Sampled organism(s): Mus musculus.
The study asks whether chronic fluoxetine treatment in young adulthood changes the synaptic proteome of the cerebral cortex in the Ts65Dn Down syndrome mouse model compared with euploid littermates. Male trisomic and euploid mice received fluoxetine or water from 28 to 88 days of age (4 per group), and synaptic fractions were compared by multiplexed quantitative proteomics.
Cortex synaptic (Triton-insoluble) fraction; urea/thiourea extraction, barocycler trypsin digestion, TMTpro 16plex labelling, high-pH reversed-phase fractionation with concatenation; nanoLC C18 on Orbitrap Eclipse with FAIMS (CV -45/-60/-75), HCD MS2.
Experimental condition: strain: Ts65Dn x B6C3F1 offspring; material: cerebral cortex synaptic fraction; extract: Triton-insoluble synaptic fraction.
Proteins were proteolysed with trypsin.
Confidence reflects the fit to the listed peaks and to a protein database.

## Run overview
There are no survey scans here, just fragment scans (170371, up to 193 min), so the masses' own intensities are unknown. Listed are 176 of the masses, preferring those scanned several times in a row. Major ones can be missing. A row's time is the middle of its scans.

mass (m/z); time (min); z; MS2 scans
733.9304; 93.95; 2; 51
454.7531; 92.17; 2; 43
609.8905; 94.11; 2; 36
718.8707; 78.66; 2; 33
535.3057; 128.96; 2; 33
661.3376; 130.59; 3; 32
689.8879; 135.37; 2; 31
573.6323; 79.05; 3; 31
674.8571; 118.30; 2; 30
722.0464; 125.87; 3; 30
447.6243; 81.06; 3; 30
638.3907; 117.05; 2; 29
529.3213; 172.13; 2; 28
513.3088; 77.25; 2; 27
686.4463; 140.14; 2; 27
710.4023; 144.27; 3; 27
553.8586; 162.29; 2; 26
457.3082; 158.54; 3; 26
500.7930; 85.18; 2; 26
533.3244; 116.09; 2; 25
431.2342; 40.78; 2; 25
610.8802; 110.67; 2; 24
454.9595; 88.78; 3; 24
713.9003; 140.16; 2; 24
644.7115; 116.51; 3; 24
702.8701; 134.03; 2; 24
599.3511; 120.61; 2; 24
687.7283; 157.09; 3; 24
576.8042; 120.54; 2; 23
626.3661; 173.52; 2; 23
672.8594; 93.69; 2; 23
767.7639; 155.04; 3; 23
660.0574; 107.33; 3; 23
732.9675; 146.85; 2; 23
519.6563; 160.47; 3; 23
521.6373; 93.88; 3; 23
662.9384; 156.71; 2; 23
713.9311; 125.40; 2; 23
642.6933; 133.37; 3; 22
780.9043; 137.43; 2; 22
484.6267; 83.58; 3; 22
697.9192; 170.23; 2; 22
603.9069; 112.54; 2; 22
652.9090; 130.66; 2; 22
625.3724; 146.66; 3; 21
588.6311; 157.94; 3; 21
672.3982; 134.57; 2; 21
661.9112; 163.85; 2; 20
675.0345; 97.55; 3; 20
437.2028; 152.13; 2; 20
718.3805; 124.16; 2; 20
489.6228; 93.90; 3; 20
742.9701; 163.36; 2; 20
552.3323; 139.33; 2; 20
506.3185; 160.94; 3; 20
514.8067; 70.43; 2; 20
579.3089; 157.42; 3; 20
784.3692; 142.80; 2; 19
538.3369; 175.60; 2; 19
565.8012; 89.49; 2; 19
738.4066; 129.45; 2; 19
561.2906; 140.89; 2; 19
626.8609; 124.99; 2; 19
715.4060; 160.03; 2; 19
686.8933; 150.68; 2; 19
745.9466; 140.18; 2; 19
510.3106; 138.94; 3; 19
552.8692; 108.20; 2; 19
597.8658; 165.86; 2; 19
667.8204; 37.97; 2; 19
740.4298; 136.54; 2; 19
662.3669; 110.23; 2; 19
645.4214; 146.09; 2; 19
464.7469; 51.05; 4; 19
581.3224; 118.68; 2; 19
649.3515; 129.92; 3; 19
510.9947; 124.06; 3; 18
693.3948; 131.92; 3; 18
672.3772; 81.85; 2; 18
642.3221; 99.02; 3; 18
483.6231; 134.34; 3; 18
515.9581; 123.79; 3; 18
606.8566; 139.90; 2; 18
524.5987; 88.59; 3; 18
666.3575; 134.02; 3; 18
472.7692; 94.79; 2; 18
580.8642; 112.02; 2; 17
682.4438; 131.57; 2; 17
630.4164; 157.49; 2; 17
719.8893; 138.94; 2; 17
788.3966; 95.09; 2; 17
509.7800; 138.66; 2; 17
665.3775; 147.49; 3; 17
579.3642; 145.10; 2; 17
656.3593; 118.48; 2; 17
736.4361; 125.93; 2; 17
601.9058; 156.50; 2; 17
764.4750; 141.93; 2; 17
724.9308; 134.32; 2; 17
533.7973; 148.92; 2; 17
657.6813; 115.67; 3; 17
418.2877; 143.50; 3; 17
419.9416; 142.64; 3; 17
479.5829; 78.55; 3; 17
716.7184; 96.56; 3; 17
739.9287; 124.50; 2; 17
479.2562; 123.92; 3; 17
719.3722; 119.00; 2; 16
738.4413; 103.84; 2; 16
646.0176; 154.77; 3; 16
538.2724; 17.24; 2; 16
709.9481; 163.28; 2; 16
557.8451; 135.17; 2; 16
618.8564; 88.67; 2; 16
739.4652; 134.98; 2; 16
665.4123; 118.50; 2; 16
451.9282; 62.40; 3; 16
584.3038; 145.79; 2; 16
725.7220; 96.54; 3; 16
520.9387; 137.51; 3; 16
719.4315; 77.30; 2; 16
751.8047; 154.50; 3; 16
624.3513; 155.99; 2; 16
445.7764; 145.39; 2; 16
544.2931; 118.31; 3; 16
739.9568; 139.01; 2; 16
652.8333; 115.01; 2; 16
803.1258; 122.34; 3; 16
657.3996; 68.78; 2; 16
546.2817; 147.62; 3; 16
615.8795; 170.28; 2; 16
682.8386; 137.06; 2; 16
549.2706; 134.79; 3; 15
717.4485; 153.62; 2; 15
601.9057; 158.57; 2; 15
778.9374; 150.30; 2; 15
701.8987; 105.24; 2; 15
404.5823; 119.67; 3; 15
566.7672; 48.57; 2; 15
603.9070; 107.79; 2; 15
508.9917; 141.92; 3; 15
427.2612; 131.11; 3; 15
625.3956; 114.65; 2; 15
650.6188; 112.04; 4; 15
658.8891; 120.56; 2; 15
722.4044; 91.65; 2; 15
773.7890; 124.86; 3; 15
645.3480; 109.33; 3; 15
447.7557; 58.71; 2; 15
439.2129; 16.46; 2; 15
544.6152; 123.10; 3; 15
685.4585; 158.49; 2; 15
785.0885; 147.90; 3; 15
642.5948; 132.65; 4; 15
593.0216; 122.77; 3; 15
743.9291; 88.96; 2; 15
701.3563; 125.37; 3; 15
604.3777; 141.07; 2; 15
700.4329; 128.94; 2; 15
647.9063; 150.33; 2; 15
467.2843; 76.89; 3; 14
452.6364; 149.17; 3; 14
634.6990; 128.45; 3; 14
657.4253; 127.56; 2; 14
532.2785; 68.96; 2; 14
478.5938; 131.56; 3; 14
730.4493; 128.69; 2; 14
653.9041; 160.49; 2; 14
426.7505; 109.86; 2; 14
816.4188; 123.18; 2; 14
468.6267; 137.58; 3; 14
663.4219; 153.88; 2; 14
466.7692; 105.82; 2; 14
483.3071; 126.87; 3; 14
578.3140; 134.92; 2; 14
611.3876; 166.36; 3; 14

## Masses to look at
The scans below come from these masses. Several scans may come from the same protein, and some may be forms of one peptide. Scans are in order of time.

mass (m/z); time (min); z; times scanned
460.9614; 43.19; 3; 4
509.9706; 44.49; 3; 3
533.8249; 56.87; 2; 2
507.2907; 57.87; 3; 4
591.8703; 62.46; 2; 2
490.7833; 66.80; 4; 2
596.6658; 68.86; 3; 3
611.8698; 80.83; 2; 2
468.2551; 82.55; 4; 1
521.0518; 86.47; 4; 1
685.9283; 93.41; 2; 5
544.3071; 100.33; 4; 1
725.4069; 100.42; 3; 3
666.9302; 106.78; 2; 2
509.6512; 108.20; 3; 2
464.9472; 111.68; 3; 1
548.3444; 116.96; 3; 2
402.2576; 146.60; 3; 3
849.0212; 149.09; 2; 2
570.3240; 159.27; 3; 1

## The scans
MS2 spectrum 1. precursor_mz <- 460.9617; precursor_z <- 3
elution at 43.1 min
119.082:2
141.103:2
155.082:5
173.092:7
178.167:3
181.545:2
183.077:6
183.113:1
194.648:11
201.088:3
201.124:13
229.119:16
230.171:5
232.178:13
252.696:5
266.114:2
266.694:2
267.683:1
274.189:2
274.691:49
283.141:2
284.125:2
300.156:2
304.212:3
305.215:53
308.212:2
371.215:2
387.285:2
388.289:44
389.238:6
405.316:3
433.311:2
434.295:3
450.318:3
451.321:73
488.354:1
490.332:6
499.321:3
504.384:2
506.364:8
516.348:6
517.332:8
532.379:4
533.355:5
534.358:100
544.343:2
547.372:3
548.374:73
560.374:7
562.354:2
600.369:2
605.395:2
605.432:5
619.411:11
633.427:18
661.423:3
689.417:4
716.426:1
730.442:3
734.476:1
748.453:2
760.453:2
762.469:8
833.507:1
Peptide candidates:
#1 TK(+304.21)VEAPK(+304.21) 0.95
Fragment ions: 173.09 [int. EA-CO] | 183.08 [int. EA-H2O] | 201.09 [int. EA] | 201.12 [int. VE-CO] | 229.12 [int. VE] | 267.68 [b2^2+] | 274.69 [y2^2+] | 300.16 [int. VEA] | 305.22 [tag ion] | 308.21 [b3-H2O^2+] | 433.31 [y1-H2O] | 434.30 [y1-NH3] | 451.32 [y1] | 504.38 [int. K(+304.21)V-CO] | 506.36 [a2] | 516.35 [b2-H2O] | 517.33 [b2-NH3] | 532.38 [int. K(+304.21)V] | 534.36 [b2] | 548.37 [y2] | 605.43 [a3] | 619.41 [y3] | 633.43 [b3] | 661.42 [int. K(+304.21)VE] | 730.44 [y4-H2O] | 734.48 [a4] | 748.45 [y4] | 762.47 [b4] | 833.51 [b5]

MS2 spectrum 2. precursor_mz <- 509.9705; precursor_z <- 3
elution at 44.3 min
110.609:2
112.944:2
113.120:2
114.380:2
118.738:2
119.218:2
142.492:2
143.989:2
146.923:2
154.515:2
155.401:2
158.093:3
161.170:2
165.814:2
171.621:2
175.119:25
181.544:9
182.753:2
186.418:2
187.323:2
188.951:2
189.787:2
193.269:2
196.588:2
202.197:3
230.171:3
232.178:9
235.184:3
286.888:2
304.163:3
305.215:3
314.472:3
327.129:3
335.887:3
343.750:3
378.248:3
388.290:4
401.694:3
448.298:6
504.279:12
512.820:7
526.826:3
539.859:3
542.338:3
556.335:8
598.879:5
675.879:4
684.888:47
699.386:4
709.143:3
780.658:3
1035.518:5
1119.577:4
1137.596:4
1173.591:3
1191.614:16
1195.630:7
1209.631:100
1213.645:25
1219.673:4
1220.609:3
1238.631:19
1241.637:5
Peptide candidates:
#1 (+304.21)-GTK(+304.21)ESLER 0.90
Fragment ions: 158.09 [y1-NH3] | 175.12 [y1] | 304.16 [y2] | 305.22 [tag ion] | 448.30 [b3^2+] | 504.28 [y4] | 512.82 [b4^2+] | 556.34 [b5^2+]

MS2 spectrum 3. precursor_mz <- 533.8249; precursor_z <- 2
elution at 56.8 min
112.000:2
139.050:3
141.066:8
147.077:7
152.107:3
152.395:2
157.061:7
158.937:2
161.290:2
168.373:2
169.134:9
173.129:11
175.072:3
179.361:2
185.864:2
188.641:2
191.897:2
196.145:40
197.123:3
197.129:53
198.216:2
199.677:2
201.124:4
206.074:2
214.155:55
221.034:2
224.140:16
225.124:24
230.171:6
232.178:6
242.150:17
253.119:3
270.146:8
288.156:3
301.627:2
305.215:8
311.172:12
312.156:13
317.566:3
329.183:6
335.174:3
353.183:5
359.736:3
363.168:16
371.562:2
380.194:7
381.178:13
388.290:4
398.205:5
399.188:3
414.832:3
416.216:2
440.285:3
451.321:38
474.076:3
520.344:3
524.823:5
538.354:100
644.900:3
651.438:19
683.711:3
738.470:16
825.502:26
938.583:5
Peptide candidates:
#1 QLSSLSK(+304.21) 0.99
Fragment ions: 147.08 [int. SS-CO] | 157.06 [int. SS-H2O] | 173.13 [int. LS-CO] | 175.07 [int. SS] | 201.12 [int. LS] | 214.16 [a2] | 224.14 [b2-H2O] | 225.12 [b2-NH3] | 242.15 [b2] | 270.15 [int. LSS-H2O] | 288.16 [int. LSS] | 305.22 [tag ion] | 311.17 [b3-H2O] | 312.16 [b3-NH3] | 329.18 [b3] | 398.21 [b4-H2O] | 399.19 [b4-NH3] | 416.22 [b4] | 451.32 [y1] | 520.34 [y2-H2O] | 524.82 [p-H2O^2+] | 538.35 [y2] | 651.44 [y3] | 738.47 [y4] | 825.50 [y5] | 938.58 [y6]

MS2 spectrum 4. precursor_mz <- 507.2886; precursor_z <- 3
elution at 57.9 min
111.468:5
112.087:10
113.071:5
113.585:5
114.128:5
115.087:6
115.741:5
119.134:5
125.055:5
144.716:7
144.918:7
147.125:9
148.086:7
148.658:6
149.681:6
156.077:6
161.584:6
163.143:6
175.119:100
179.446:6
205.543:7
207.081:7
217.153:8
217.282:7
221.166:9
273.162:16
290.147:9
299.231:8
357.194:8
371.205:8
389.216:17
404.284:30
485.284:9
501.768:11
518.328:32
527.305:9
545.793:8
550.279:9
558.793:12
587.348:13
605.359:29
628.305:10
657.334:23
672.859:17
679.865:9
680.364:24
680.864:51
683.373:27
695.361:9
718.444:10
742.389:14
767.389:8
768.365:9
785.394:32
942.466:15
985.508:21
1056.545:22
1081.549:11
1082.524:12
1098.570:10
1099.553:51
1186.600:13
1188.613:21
Peptide candidates:
#1 (+304.21)-VNSLQERVDR 0.99
Fragment ions: 112.09 [immonium R-NH3] | 175.12 [y1] | 273.16 [y4^2+] | 290.15 [y2] | 371.21 [y3-H2O] | 389.22 [y3] | 404.28 [b1] | 501.77 [y8^2+] | 518.33 [b2] | 527.31 [y4-H2O] | 550.28 [y9-NH3^2+] | 558.79 [y9^2+] | 587.35 [b3-H2O] | 605.36 [b3] | 657.33 [y5-NH3] | 718.44 [b4] | 785.39 [y6-NH3] | 985.51 [y8-NH3] | 1098.57 [y9-H2O] | 1099.55 [y9-NH3]

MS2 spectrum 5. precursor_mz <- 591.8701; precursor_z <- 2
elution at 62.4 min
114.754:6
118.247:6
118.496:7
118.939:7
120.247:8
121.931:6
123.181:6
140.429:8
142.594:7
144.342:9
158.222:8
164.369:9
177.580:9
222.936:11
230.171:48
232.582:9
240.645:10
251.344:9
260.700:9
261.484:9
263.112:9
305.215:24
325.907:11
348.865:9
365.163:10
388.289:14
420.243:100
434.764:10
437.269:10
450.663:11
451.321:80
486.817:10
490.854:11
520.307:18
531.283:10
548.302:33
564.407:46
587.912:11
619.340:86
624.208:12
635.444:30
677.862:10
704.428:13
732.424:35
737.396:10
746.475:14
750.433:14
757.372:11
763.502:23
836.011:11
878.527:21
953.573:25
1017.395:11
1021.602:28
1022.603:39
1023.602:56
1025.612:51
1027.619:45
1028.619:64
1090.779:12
Peptide candidates: unknown

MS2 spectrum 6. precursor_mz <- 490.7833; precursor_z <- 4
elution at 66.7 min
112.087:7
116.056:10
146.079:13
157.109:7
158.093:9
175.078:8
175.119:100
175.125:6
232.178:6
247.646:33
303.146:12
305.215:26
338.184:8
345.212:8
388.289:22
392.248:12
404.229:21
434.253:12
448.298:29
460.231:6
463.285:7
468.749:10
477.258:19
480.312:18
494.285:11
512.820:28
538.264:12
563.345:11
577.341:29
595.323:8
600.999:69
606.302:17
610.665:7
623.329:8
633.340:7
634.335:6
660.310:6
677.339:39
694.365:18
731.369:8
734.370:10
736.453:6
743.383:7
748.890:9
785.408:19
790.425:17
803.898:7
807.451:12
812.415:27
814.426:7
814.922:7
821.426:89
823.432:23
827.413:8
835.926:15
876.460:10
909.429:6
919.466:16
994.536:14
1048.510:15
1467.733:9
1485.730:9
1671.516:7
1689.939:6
Peptide candidates:
#1 (+304.21)-SAK(+304.21)EEIAEYRR 0.99
Fragment ions: 112.09 [immonium R-NH3] | 157.11 [y1-H2O] | 158.09 [y1-NH3] | 175.12 [y1] | 247.65 [y3^2+] | 305.22 [tag ion] | 392.25 [b1] | 404.23 [y6^2+] | 448.30 [b3^2+] | 463.29 [b2] | 468.75 [y7^2+] | 477.26 [y3-NH3] | 494.29 [y3] | 512.82 [b4^2+] | 577.34 [b5^2+] | 606.30 [y4-NH3] | 623.33 [y4] | 677.34 [y5-NH3] | 694.37 [y5] | 790.43 [y6-NH3] | 807.45 [y6] | 919.47 [y7-NH3] | 1048.51 [y8-NH3]

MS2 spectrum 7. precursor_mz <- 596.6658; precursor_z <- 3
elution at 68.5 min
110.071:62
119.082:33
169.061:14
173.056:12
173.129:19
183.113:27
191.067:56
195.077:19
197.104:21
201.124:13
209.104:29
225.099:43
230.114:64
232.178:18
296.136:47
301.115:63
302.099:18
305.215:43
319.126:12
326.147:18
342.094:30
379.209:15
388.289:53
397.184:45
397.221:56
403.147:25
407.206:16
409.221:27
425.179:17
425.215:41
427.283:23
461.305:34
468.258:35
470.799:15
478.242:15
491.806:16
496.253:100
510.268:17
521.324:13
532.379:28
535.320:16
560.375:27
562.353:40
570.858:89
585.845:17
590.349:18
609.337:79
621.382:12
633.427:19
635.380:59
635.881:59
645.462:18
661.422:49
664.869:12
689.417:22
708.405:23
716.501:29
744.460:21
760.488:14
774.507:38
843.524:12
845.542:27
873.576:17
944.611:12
Peptide candidates:
#1 VTSHAIVK(+304.21)EVTQGD 0.99
Fragment ions: 110.07 [immonium H] | 173.06 [y2-H2O] | 173.13 [a2] | 183.11 [b2-H2O] | 191.07 [y2] | 201.12 [b2] | 296.14 [int. SHA] | 301.12 [y3-H2O] | 302.10 [y3-NH3] | 305.22 [tag ion] | 319.13 [y3] | 326.15 [int. TSH] | 397.18 [int. TSHA] | 397.22 [a4] | 403.15 [y4-NH3] | 407.21 [b4-H2O] | 409.22 [int. SHAI] | 425.22 [b4] | 468.26 [a5] | 478.24 [b5-H2O] | 496.25 [b5] | 570.86 [b8^2+] | 609.34 [b6] | 635.38 [b9^2+] | 635.88 [b9^2+ isotope] | 645.46 [int. IVK(+304.21)] | 661.42 [int. VK(+304.21)E] | 708.41 [b7] | 716.50 [int. AIVK(+304.21)] | 760.49 [int. VK(+304.21)EV] | 774.51 [int. IVK(+304.21)E]

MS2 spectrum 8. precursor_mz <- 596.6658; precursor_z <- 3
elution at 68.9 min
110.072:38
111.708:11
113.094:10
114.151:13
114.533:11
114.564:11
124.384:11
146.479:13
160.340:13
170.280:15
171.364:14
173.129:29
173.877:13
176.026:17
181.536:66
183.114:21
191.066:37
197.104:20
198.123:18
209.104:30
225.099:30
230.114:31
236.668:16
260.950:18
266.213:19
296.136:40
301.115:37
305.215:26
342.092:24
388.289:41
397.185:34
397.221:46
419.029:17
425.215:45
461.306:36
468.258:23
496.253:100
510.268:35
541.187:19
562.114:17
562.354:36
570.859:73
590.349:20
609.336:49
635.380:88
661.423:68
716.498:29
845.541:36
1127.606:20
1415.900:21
Same precursor as scan 7 and at about the same time. Shared peaks include that scan's b4, b5, b6, b8^2+, b9^2+ and y2.
Peptide candidates:
#1 VTSHAIVK(+304.21)EVTQGD 0.90
Fragment ions: 110.07 [immonium H] | 173.13 [a2] | 183.11 [b2-H2O] | 191.07 [y2] | 296.14 [int. SHA] | 301.12 [y3-H2O] | 305.22 [tag ion] | 397.19 [int. TSHA] | 397.22 [a4] | 425.22 [b4] | 468.26 [a5] | 496.25 [b5] | 570.86 [b8^2+] | 609.34 [b6] | 635.38 [b9^2+] | 661.42 [int. VK(+304.21)E] | 716.50 [int. AIVK(+304.21)]

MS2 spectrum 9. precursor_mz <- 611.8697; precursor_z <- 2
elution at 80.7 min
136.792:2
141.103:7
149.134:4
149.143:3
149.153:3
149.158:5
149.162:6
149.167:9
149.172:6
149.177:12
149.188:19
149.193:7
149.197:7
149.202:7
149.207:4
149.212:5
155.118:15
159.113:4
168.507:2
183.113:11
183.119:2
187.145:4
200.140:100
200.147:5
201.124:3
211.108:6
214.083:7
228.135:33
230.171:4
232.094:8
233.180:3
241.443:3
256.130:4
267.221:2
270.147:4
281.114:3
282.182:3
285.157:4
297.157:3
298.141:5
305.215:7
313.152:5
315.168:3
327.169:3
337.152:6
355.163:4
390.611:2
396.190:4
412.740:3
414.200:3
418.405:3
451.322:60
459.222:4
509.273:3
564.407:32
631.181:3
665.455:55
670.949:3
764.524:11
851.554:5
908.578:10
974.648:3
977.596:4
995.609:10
Peptide candidates:
#1 NISGSVTLK(+304.21) 0.99
Fragment ions: 183.11 [int. IS-H2O] | 200.14 [a2] | 201.12 [int. IS] | 211.11 [b2-NH3] | 214.08 [int. SGS-H2O] | 228.14 [b2] | 232.09 [int. SGS] | 297.16 [b3-H2O] | 298.14 [b3-NH3] | 305.22 [tag ion] | 315.17 [b3] | 355.16 [b4-NH3] | 451.32 [y1] | 459.22 [b5] | 564.41 [y2] | 665.46 [y3] | 764.52 [y4] | 851.55 [y5] | 908.58 [y6] | 977.60 [y7-H2O] | 995.61 [y7]

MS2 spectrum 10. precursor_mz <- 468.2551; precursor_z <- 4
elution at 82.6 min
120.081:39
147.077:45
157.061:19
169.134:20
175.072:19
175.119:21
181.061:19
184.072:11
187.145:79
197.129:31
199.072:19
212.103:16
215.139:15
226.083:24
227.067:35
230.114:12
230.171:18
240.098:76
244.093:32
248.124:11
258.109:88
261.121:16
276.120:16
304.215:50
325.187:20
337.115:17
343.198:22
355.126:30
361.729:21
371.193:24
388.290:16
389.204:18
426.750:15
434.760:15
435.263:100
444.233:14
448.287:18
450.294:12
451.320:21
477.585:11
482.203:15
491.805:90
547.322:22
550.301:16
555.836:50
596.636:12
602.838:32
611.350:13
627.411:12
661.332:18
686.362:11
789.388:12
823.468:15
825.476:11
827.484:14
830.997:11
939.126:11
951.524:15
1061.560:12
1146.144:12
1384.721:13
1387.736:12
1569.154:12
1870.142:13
Peptide candidates:
#1 SSTIQDQQLFDRK(+304.21) 0.99
Fragment ions: 120.08 [immonium F] | 147.08 [a2] | 157.06 [b2-H2O] | 175.07 [b2] | 187.15 [int. TI-CO] | 197.13 [int. TI-H2O] | 215.14 [int. TI] | 244.09 [int. QD] | 248.12 [a3] | 258.11 [b3-H2O] | 276.12 [b3] | 304.22 [y2^2+] | 325.19 [int. TIQ-H2O] | 343.20 [int. TIQ] | 361.73 [y3^2+] | 371.19 [b4-H2O] | 389.20 [b4] | 426.75 [y4-NH3^2+] | 435.26 [y4^2+] | 451.32 [y1] | 491.81 [y5^2+] | 547.32 [y6-NH3^2+] | 555.84 [y6^2+] | 611.35 [y7-NH3^2+]

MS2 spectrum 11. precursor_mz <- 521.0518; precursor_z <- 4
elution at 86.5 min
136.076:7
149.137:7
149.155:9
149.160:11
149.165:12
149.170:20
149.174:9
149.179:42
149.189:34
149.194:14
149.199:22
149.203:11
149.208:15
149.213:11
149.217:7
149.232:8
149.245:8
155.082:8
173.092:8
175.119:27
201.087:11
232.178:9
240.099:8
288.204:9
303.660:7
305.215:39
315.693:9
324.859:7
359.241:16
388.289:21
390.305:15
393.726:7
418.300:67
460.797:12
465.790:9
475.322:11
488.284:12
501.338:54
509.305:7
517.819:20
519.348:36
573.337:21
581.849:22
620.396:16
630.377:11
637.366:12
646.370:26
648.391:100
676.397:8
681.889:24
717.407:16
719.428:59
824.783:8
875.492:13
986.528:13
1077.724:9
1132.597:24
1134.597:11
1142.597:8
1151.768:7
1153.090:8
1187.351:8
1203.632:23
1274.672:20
Peptide candidates:
#1 (+304.21)-LTEAAEQNK(+304.21)EAIR 0.99
Fragment ions: 173.09 [int. EA-CO] | 175.12 [y1] | 201.09 [int. EA] | 288.20 [y2] | 305.22 [tag ion] | 359.24 [y3] | 390.31 [a1] | 418.30 [b1] | 460.80 [y5^2+] | 488.28 [y4] | 501.34 [b2-H2O] | 509.31 [y6-NH3^2+] | 517.82 [y6^2+] | 519.35 [b2] | 573.34 [y7-NH3^2+] | 581.85 [y7^2+] | 620.40 [a3] | 630.38 [b3-H2O] | 637.37 [y8-H2O^2+] | 646.37 [y8^2+] | 648.39 [b3] | 676.40 [int. NK(+304.21)E] | 681.89 [y9^2+] | 717.41 [y10^2+] | 719.43 [b4]

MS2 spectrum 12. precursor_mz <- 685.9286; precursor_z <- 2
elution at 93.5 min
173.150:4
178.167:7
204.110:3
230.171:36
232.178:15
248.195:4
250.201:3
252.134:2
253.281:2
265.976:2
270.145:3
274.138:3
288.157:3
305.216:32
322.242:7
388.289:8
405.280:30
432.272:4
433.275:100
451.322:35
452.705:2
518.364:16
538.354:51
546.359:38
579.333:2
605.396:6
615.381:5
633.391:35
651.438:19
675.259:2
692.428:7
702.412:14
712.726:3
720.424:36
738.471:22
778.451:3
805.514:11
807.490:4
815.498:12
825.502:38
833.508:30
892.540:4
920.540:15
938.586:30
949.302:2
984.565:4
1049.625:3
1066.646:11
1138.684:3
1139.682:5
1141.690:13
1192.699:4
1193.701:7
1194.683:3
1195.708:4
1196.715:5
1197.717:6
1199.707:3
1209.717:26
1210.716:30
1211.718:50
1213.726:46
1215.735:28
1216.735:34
Compared with scan 3, the neutral mass is about 304.21 Da heavier. Shared peaks include that scan's y1, y2, y3, y4, y5 and y6. Shifted by that mass: that scan's b2 to 546.36, b3 to 633.39, b4 to 720.42.
Peptide candidates:
#1 (+304.21)-QLSSLSK(+304.21) 0.99
Fragment ions: 270.15 [int. LSS-H2O] | 288.16 [int. LSS] | 305.22 [tag ion] | 405.28 [a1] | 433.28 [b1] | 451.32 [y1] | 518.36 [a2] | 538.35 [y2] | 546.36 [b2] | 605.40 [a3] | 615.38 [b3-H2O] | 633.39 [b3] | 651.44 [y3] | 692.43 [a4] | 702.41 [b4-H2O] | 720.42 [b4] | 738.47 [y4] | 805.51 [a5] | 807.49 [y5-H2O] | 815.50 [b5-H2O] | 825.50 [y5] | 833.51 [b5] | 892.54 [a6] | 920.54 [b6] | 938.59 [y6]

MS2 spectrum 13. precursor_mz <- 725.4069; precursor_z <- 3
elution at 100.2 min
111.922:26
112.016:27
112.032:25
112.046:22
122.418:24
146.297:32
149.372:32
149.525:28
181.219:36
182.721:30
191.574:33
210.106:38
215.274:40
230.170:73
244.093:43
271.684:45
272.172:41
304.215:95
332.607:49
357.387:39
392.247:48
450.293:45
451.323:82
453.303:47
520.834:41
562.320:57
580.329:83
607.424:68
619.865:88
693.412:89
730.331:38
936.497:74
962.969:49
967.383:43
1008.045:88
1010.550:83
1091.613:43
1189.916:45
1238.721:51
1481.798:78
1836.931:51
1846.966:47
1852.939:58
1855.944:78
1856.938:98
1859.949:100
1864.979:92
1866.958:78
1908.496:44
Against scan 10, this peptide measures about 304.21 Da heavier. The peaks in common include that scan's y1 and y2^2+. Shifted by that mass: scan 10's b3 to 580.33, b4 to 693.41.
Peptide candidates:
#1 (+304.21)-SSTIQDQQLFDRK(+304.21) 0.99
Fragment ions: 304.22 [y2^2+] | 392.25 [b1] | 451.32 [y1] | 562.32 [b3-H2O] | 580.33 [b3] | 607.42 [y2] | 619.87 [y7^2+] | 693.41 [b4] | 936.50 [b6] | 1238.72 [y7] | 1481.80 [y9]

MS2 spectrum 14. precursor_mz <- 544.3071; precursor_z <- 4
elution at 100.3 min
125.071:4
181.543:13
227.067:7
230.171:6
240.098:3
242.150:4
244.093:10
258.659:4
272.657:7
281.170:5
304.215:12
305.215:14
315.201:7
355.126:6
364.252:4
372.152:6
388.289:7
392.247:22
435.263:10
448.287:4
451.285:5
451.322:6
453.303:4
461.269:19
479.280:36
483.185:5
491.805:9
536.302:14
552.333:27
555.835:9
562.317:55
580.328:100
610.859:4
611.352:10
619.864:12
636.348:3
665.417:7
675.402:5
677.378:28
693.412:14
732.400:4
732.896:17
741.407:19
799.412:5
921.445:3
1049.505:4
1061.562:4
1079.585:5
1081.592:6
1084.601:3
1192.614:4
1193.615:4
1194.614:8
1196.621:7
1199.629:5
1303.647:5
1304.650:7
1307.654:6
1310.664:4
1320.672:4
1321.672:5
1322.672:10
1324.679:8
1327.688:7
Same neutral mass as scan 13, in a different charge state and at about the same time. Shared peaks include scan 13's b1, b3, b4, y1, y2^2+ and y7^2+.
Peptide candidates:
#1 (+304.21)-SSTIQDQQLFDRK(+304.21) 0.99
Fragment ions: 242.15 [int. IQ] | 244.09 [int. QD] | 304.22 [y2^2+] | 305.22 [tag ion] | 364.25 [a1] | 372.15 [int. QDQ] | 392.25 [b1] | 435.26 [y4^2+] | 451.29 [a2] | 451.32 [y1] | 461.27 [b2-H2O] | 479.28 [b2] | 491.81 [y5^2+] | 552.33 [a3] | 555.84 [y6^2+] | 562.32 [b3-H2O] | 580.33 [b3] | 610.86 [y7-H2O^2+] | 611.35 [y7-NH3^2+] | 619.86 [y7^2+] | 665.42 [a4] | 675.40 [b4-H2O] | 677.38 [y8^2+] | 693.41 [b4] | 732.40 [y9-H2O^2+] | 732.90 [y9-NH3^2+] | 741.41 [y9^2+] | 1192.61 [b8] | 1193.62 [b8 isotope]

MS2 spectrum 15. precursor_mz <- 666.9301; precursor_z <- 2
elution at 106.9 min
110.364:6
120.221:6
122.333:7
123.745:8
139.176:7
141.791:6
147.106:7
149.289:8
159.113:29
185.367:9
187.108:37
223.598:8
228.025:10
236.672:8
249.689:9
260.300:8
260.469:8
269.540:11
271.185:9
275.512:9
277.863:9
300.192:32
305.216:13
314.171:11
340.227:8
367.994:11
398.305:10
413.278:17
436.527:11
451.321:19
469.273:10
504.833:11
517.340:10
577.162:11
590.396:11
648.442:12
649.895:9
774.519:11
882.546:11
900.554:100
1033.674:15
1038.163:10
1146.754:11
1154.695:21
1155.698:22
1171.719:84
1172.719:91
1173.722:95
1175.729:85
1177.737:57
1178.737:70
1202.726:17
Peptide candidates:
#1 SVLLEAIRK(+304.21) 0.95
Fragment ions: 159.11 [a2] | 187.11 [b2] | 300.19 [b3] | 305.22 [tag ion] | 413.28 [b4] | 451.32 [y1] | 517.34 [y6^2+] | 590.40 [y2-NH3] | 774.52 [y4-NH3] | 882.55 [b8] | 1033.67 [y6] | 1146.75 [y7]

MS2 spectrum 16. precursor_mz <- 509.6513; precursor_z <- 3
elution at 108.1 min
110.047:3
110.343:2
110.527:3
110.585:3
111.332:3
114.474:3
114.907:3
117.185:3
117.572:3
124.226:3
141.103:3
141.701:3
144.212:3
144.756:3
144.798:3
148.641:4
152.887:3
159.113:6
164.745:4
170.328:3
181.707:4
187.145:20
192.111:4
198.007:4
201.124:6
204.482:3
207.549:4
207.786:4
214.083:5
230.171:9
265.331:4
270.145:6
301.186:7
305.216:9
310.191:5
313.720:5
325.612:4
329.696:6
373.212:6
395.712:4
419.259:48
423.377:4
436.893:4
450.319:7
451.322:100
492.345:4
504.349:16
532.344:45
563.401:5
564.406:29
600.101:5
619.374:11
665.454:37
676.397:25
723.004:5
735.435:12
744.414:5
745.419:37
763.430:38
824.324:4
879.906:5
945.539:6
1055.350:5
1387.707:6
Compared with scan 9, this peptide measures about 304.21 Da heavier. Recurring here: that scan's y1, y2 and y3. Shifted by that mass: scan 9's b2 to 532.34, b3 to 619.37, b5 to 763.43.
Peptide candidates:
#1 (+304.21)-NISGSVTLK(+304.21) 0.99
Fragment ions: 201.12 [int. IS] | 305.22 [tag ion] | 419.26 [b1] | 451.32 [y1] | 504.35 [a2] | 532.34 [b2] | 564.41 [y2] | 619.37 [b3] | 665.45 [y3] | 676.40 [b4] | 735.44 [a5] | 745.42 [b5-H2O] | 763.43 [b5] | 945.54 [b7-H2O]

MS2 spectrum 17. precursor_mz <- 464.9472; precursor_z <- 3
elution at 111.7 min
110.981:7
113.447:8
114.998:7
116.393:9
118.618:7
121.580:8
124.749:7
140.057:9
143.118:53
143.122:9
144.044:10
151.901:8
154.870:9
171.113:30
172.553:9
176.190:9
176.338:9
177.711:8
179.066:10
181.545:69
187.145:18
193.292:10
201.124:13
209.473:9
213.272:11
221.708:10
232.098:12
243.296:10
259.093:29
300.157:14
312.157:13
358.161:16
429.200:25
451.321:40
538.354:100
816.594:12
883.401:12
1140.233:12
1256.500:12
Peptide candidates:
#1 AVEEVITISK(+304.21) 0.99
Fragment ions: 143.12 [a2] | 171.11 [b2] | 300.16 [b3] | 358.16 [int. VEE] | 429.20 [b4] | 451.32 [y1] | 538.35 [y2]

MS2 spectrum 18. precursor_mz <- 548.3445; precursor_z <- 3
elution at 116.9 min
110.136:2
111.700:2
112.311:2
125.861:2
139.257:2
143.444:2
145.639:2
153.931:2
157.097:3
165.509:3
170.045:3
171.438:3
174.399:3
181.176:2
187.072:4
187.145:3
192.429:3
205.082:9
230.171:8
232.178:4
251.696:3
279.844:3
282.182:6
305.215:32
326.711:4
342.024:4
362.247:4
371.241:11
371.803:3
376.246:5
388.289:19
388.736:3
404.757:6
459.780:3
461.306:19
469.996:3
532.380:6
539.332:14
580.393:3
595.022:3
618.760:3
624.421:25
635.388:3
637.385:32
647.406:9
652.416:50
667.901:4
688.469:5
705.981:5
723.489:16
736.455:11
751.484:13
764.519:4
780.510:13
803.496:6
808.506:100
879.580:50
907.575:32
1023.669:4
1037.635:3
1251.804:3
Peptide candidates:
#1 TLRPALVGVVK(+304.21)DA 0.99
Fragment ions: 157.10 [int. VG] | 187.07 [y2-H2O] | 187.15 [a2] | 205.08 [y2] | 282.18 [int. PAL] | 305.22 [tag ion] | 326.71 [b6^2+] | 371.24 [b3] | 376.25 [b7^2+] | 404.76 [b8^2+] | 532.38 [int. VK(+304.21)] | 539.33 [b5] | 624.42 [a6] | 635.39 [b6-NH3] | 637.39 [y3] | 647.41 [int. VK(+304.21)D] | 652.42 [b6] | 688.47 [int. GVVK(+304.21)] | 723.49 [a7] | 736.46 [y4] | 751.48 [b7] | 780.51 [a8] | 808.51 [b8] | 879.58 [a9] | 907.58 [b9]

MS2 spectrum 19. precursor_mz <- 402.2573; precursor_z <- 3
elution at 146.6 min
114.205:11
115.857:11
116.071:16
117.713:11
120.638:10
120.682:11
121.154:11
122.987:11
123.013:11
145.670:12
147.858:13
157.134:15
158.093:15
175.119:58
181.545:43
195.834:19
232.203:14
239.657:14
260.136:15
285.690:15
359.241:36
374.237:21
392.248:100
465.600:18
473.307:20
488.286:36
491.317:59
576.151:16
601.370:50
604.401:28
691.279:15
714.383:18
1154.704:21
Peptide candidates:
#1 (+304.21)-SVLLEAIR 0.99
Fragment ions: 158.09 [y1-NH3] | 175.12 [y1] | 359.24 [y3] | 392.25 [b1] | 473.31 [b2-H2O] | 488.29 [y4] | 491.32 [b2] | 601.37 [y5] | 604.40 [b3]

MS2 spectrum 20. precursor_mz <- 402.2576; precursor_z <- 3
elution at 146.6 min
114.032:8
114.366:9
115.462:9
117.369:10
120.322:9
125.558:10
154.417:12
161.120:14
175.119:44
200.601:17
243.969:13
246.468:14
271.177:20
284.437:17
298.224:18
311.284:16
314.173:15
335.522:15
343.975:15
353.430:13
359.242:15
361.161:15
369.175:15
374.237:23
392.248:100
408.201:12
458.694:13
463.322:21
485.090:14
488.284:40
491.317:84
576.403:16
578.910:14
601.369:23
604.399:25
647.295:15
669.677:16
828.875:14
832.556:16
Same precursor as scan 19 and at about the same time. Shared peaks include scan 19's b1, b2, b3, y1, y3, y4 and y5.
Peptide candidates:
#1 (+304.21)-SVLLEAIR 0.99
Fragment ions: 175.12 [y1] | 271.18 [y2-NH3] | 314.17 [int. LEA] | 359.24 [y3] | 392.25 [b1] | 463.32 [a2] | 488.28 [y4] | 491.32 [b2] | 576.40 [a3] | 601.37 [y5] | 604.40 [b3]

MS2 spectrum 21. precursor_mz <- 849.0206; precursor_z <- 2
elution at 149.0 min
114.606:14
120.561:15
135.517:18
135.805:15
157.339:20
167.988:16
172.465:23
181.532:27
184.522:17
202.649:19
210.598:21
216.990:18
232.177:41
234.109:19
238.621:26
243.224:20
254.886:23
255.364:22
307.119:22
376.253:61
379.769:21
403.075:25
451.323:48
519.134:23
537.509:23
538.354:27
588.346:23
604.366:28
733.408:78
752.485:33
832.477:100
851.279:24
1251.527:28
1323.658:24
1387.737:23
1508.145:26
Relative to scan 17, this peptide measures about 304.21 Da heavier. Recurring here: scan 17's y1 and y2. Moved by the same mass: that scan's b3 to 604.37, b4 to 733.41.
Peptide candidates:
#1 (+304.21)-AVEEVITISK(+304.21) 0.99
Fragment ions: 376.25 [b1] | 451.32 [y1] | 538.35 [y2] | 604.37 [b3] | 733.41 [b4] | 752.49 [y4] | 832.48 [b5]

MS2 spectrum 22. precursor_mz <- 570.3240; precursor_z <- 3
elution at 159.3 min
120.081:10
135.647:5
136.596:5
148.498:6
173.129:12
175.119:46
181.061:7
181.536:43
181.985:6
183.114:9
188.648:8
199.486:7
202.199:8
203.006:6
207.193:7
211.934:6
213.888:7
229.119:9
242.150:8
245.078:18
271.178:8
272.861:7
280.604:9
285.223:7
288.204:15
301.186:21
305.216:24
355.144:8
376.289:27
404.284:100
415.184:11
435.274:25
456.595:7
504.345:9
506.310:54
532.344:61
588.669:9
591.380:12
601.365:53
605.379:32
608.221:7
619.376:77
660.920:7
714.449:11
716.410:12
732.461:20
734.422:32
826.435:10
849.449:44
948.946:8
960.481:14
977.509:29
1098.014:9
Peptide candidates:
#1 (+304.21)-VQSLQDEVAFLR 0.99
Fragment ions: 120.08 [immonium F] | 175.12 [y1] | 229.12 [int. EV] | 242.15 [int. LQ] | 245.08 [int. DE] | 271.18 [y2-NH3] | 288.20 [y2] | 305.22 [tag ion] | 376.29 [a1] | 404.28 [b1] | 415.18 [int. DEVA] | 435.27 [y3] | 504.35 [a2] | 506.31 [y4] | 532.34 [b2] | 591.38 [a3] | 601.37 [b3-H2O] | 605.38 [y5] | 619.38 [b3] | 714.45 [b4-H2O] | 716.41 [y6-H2O] | 732.46 [b4] | 734.42 [y6] | 849.45 [y7] | 960.48 [y8-NH3] | 977.51 [y8]

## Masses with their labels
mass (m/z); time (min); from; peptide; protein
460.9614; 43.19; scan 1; TK(+304.21)VEAPK(+304.21); Nefm
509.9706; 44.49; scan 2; (+304.21)-GTK(+304.21)ESLER; Nefm
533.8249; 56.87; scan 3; QLSSLSK(+304.21); Wasf1 (or a close relative)
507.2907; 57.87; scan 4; (+304.21)-VNSLQERVDR; Wasf1
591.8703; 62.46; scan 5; unassigned; -
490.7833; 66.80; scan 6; (+304.21)-SAK(+304.21)EEIAEYRR; Nefm
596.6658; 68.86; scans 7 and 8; VTSHAIVK(+304.21)EVTQGD; Nefm
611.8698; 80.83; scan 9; NISGSVTLK(+304.21); Pals2
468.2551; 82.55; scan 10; SSTIQDQQLFDRK(+304.21); Wasf1
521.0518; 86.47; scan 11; (+304.21)-LTEAAEQNK(+304.21)EAIR; Nefm
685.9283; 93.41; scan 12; (+304.21)-QLSSLSK(+304.21); Wasf1 (or a close relative)
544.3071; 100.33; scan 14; (+304.21)-SSTIQDQQLFDRK(+304.21); Wasf1
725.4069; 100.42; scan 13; (+304.21)-SSTIQDQQLFDRK(+304.21); Wasf1
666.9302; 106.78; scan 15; SVLLEAIRK(+304.21); Wasf1
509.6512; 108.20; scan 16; (+304.21)-NISGSVTLK(+304.21); Pals2
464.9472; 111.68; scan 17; AVEEVITISK(+304.21); Nefm
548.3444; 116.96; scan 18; TLRPALVGVVK(+304.21)DA; Grpel1
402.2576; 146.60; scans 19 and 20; (+304.21)-SVLLEAIR; Wasf1
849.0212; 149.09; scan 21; (+304.21)-AVEEVITISK(+304.21); Nefm
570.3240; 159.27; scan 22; (+304.21)-VQSLQDEVAFLR; Nefm

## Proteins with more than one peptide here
- Scans 1, 2, 6, 7, 8, 11, 17, 21 and 22: 7 peptides of Neurofilament medium polypeptide (Nefm, P08553). These scans cover residues 222-233, 297-320, 334-341, 438-444, 675-684 and 835-848 of its 848 residues.
- Scans 3, 4, 10, 12, 13, 14, 15, 19 and 20: 5 peptides of Actin-binding protein WASF1 (Wasf1, Q8R5H6). These scans cover residues 40-46, 66-75, 103-115 and 499-507 of its 559 residues. 1 of the peptides could also come from a close relative.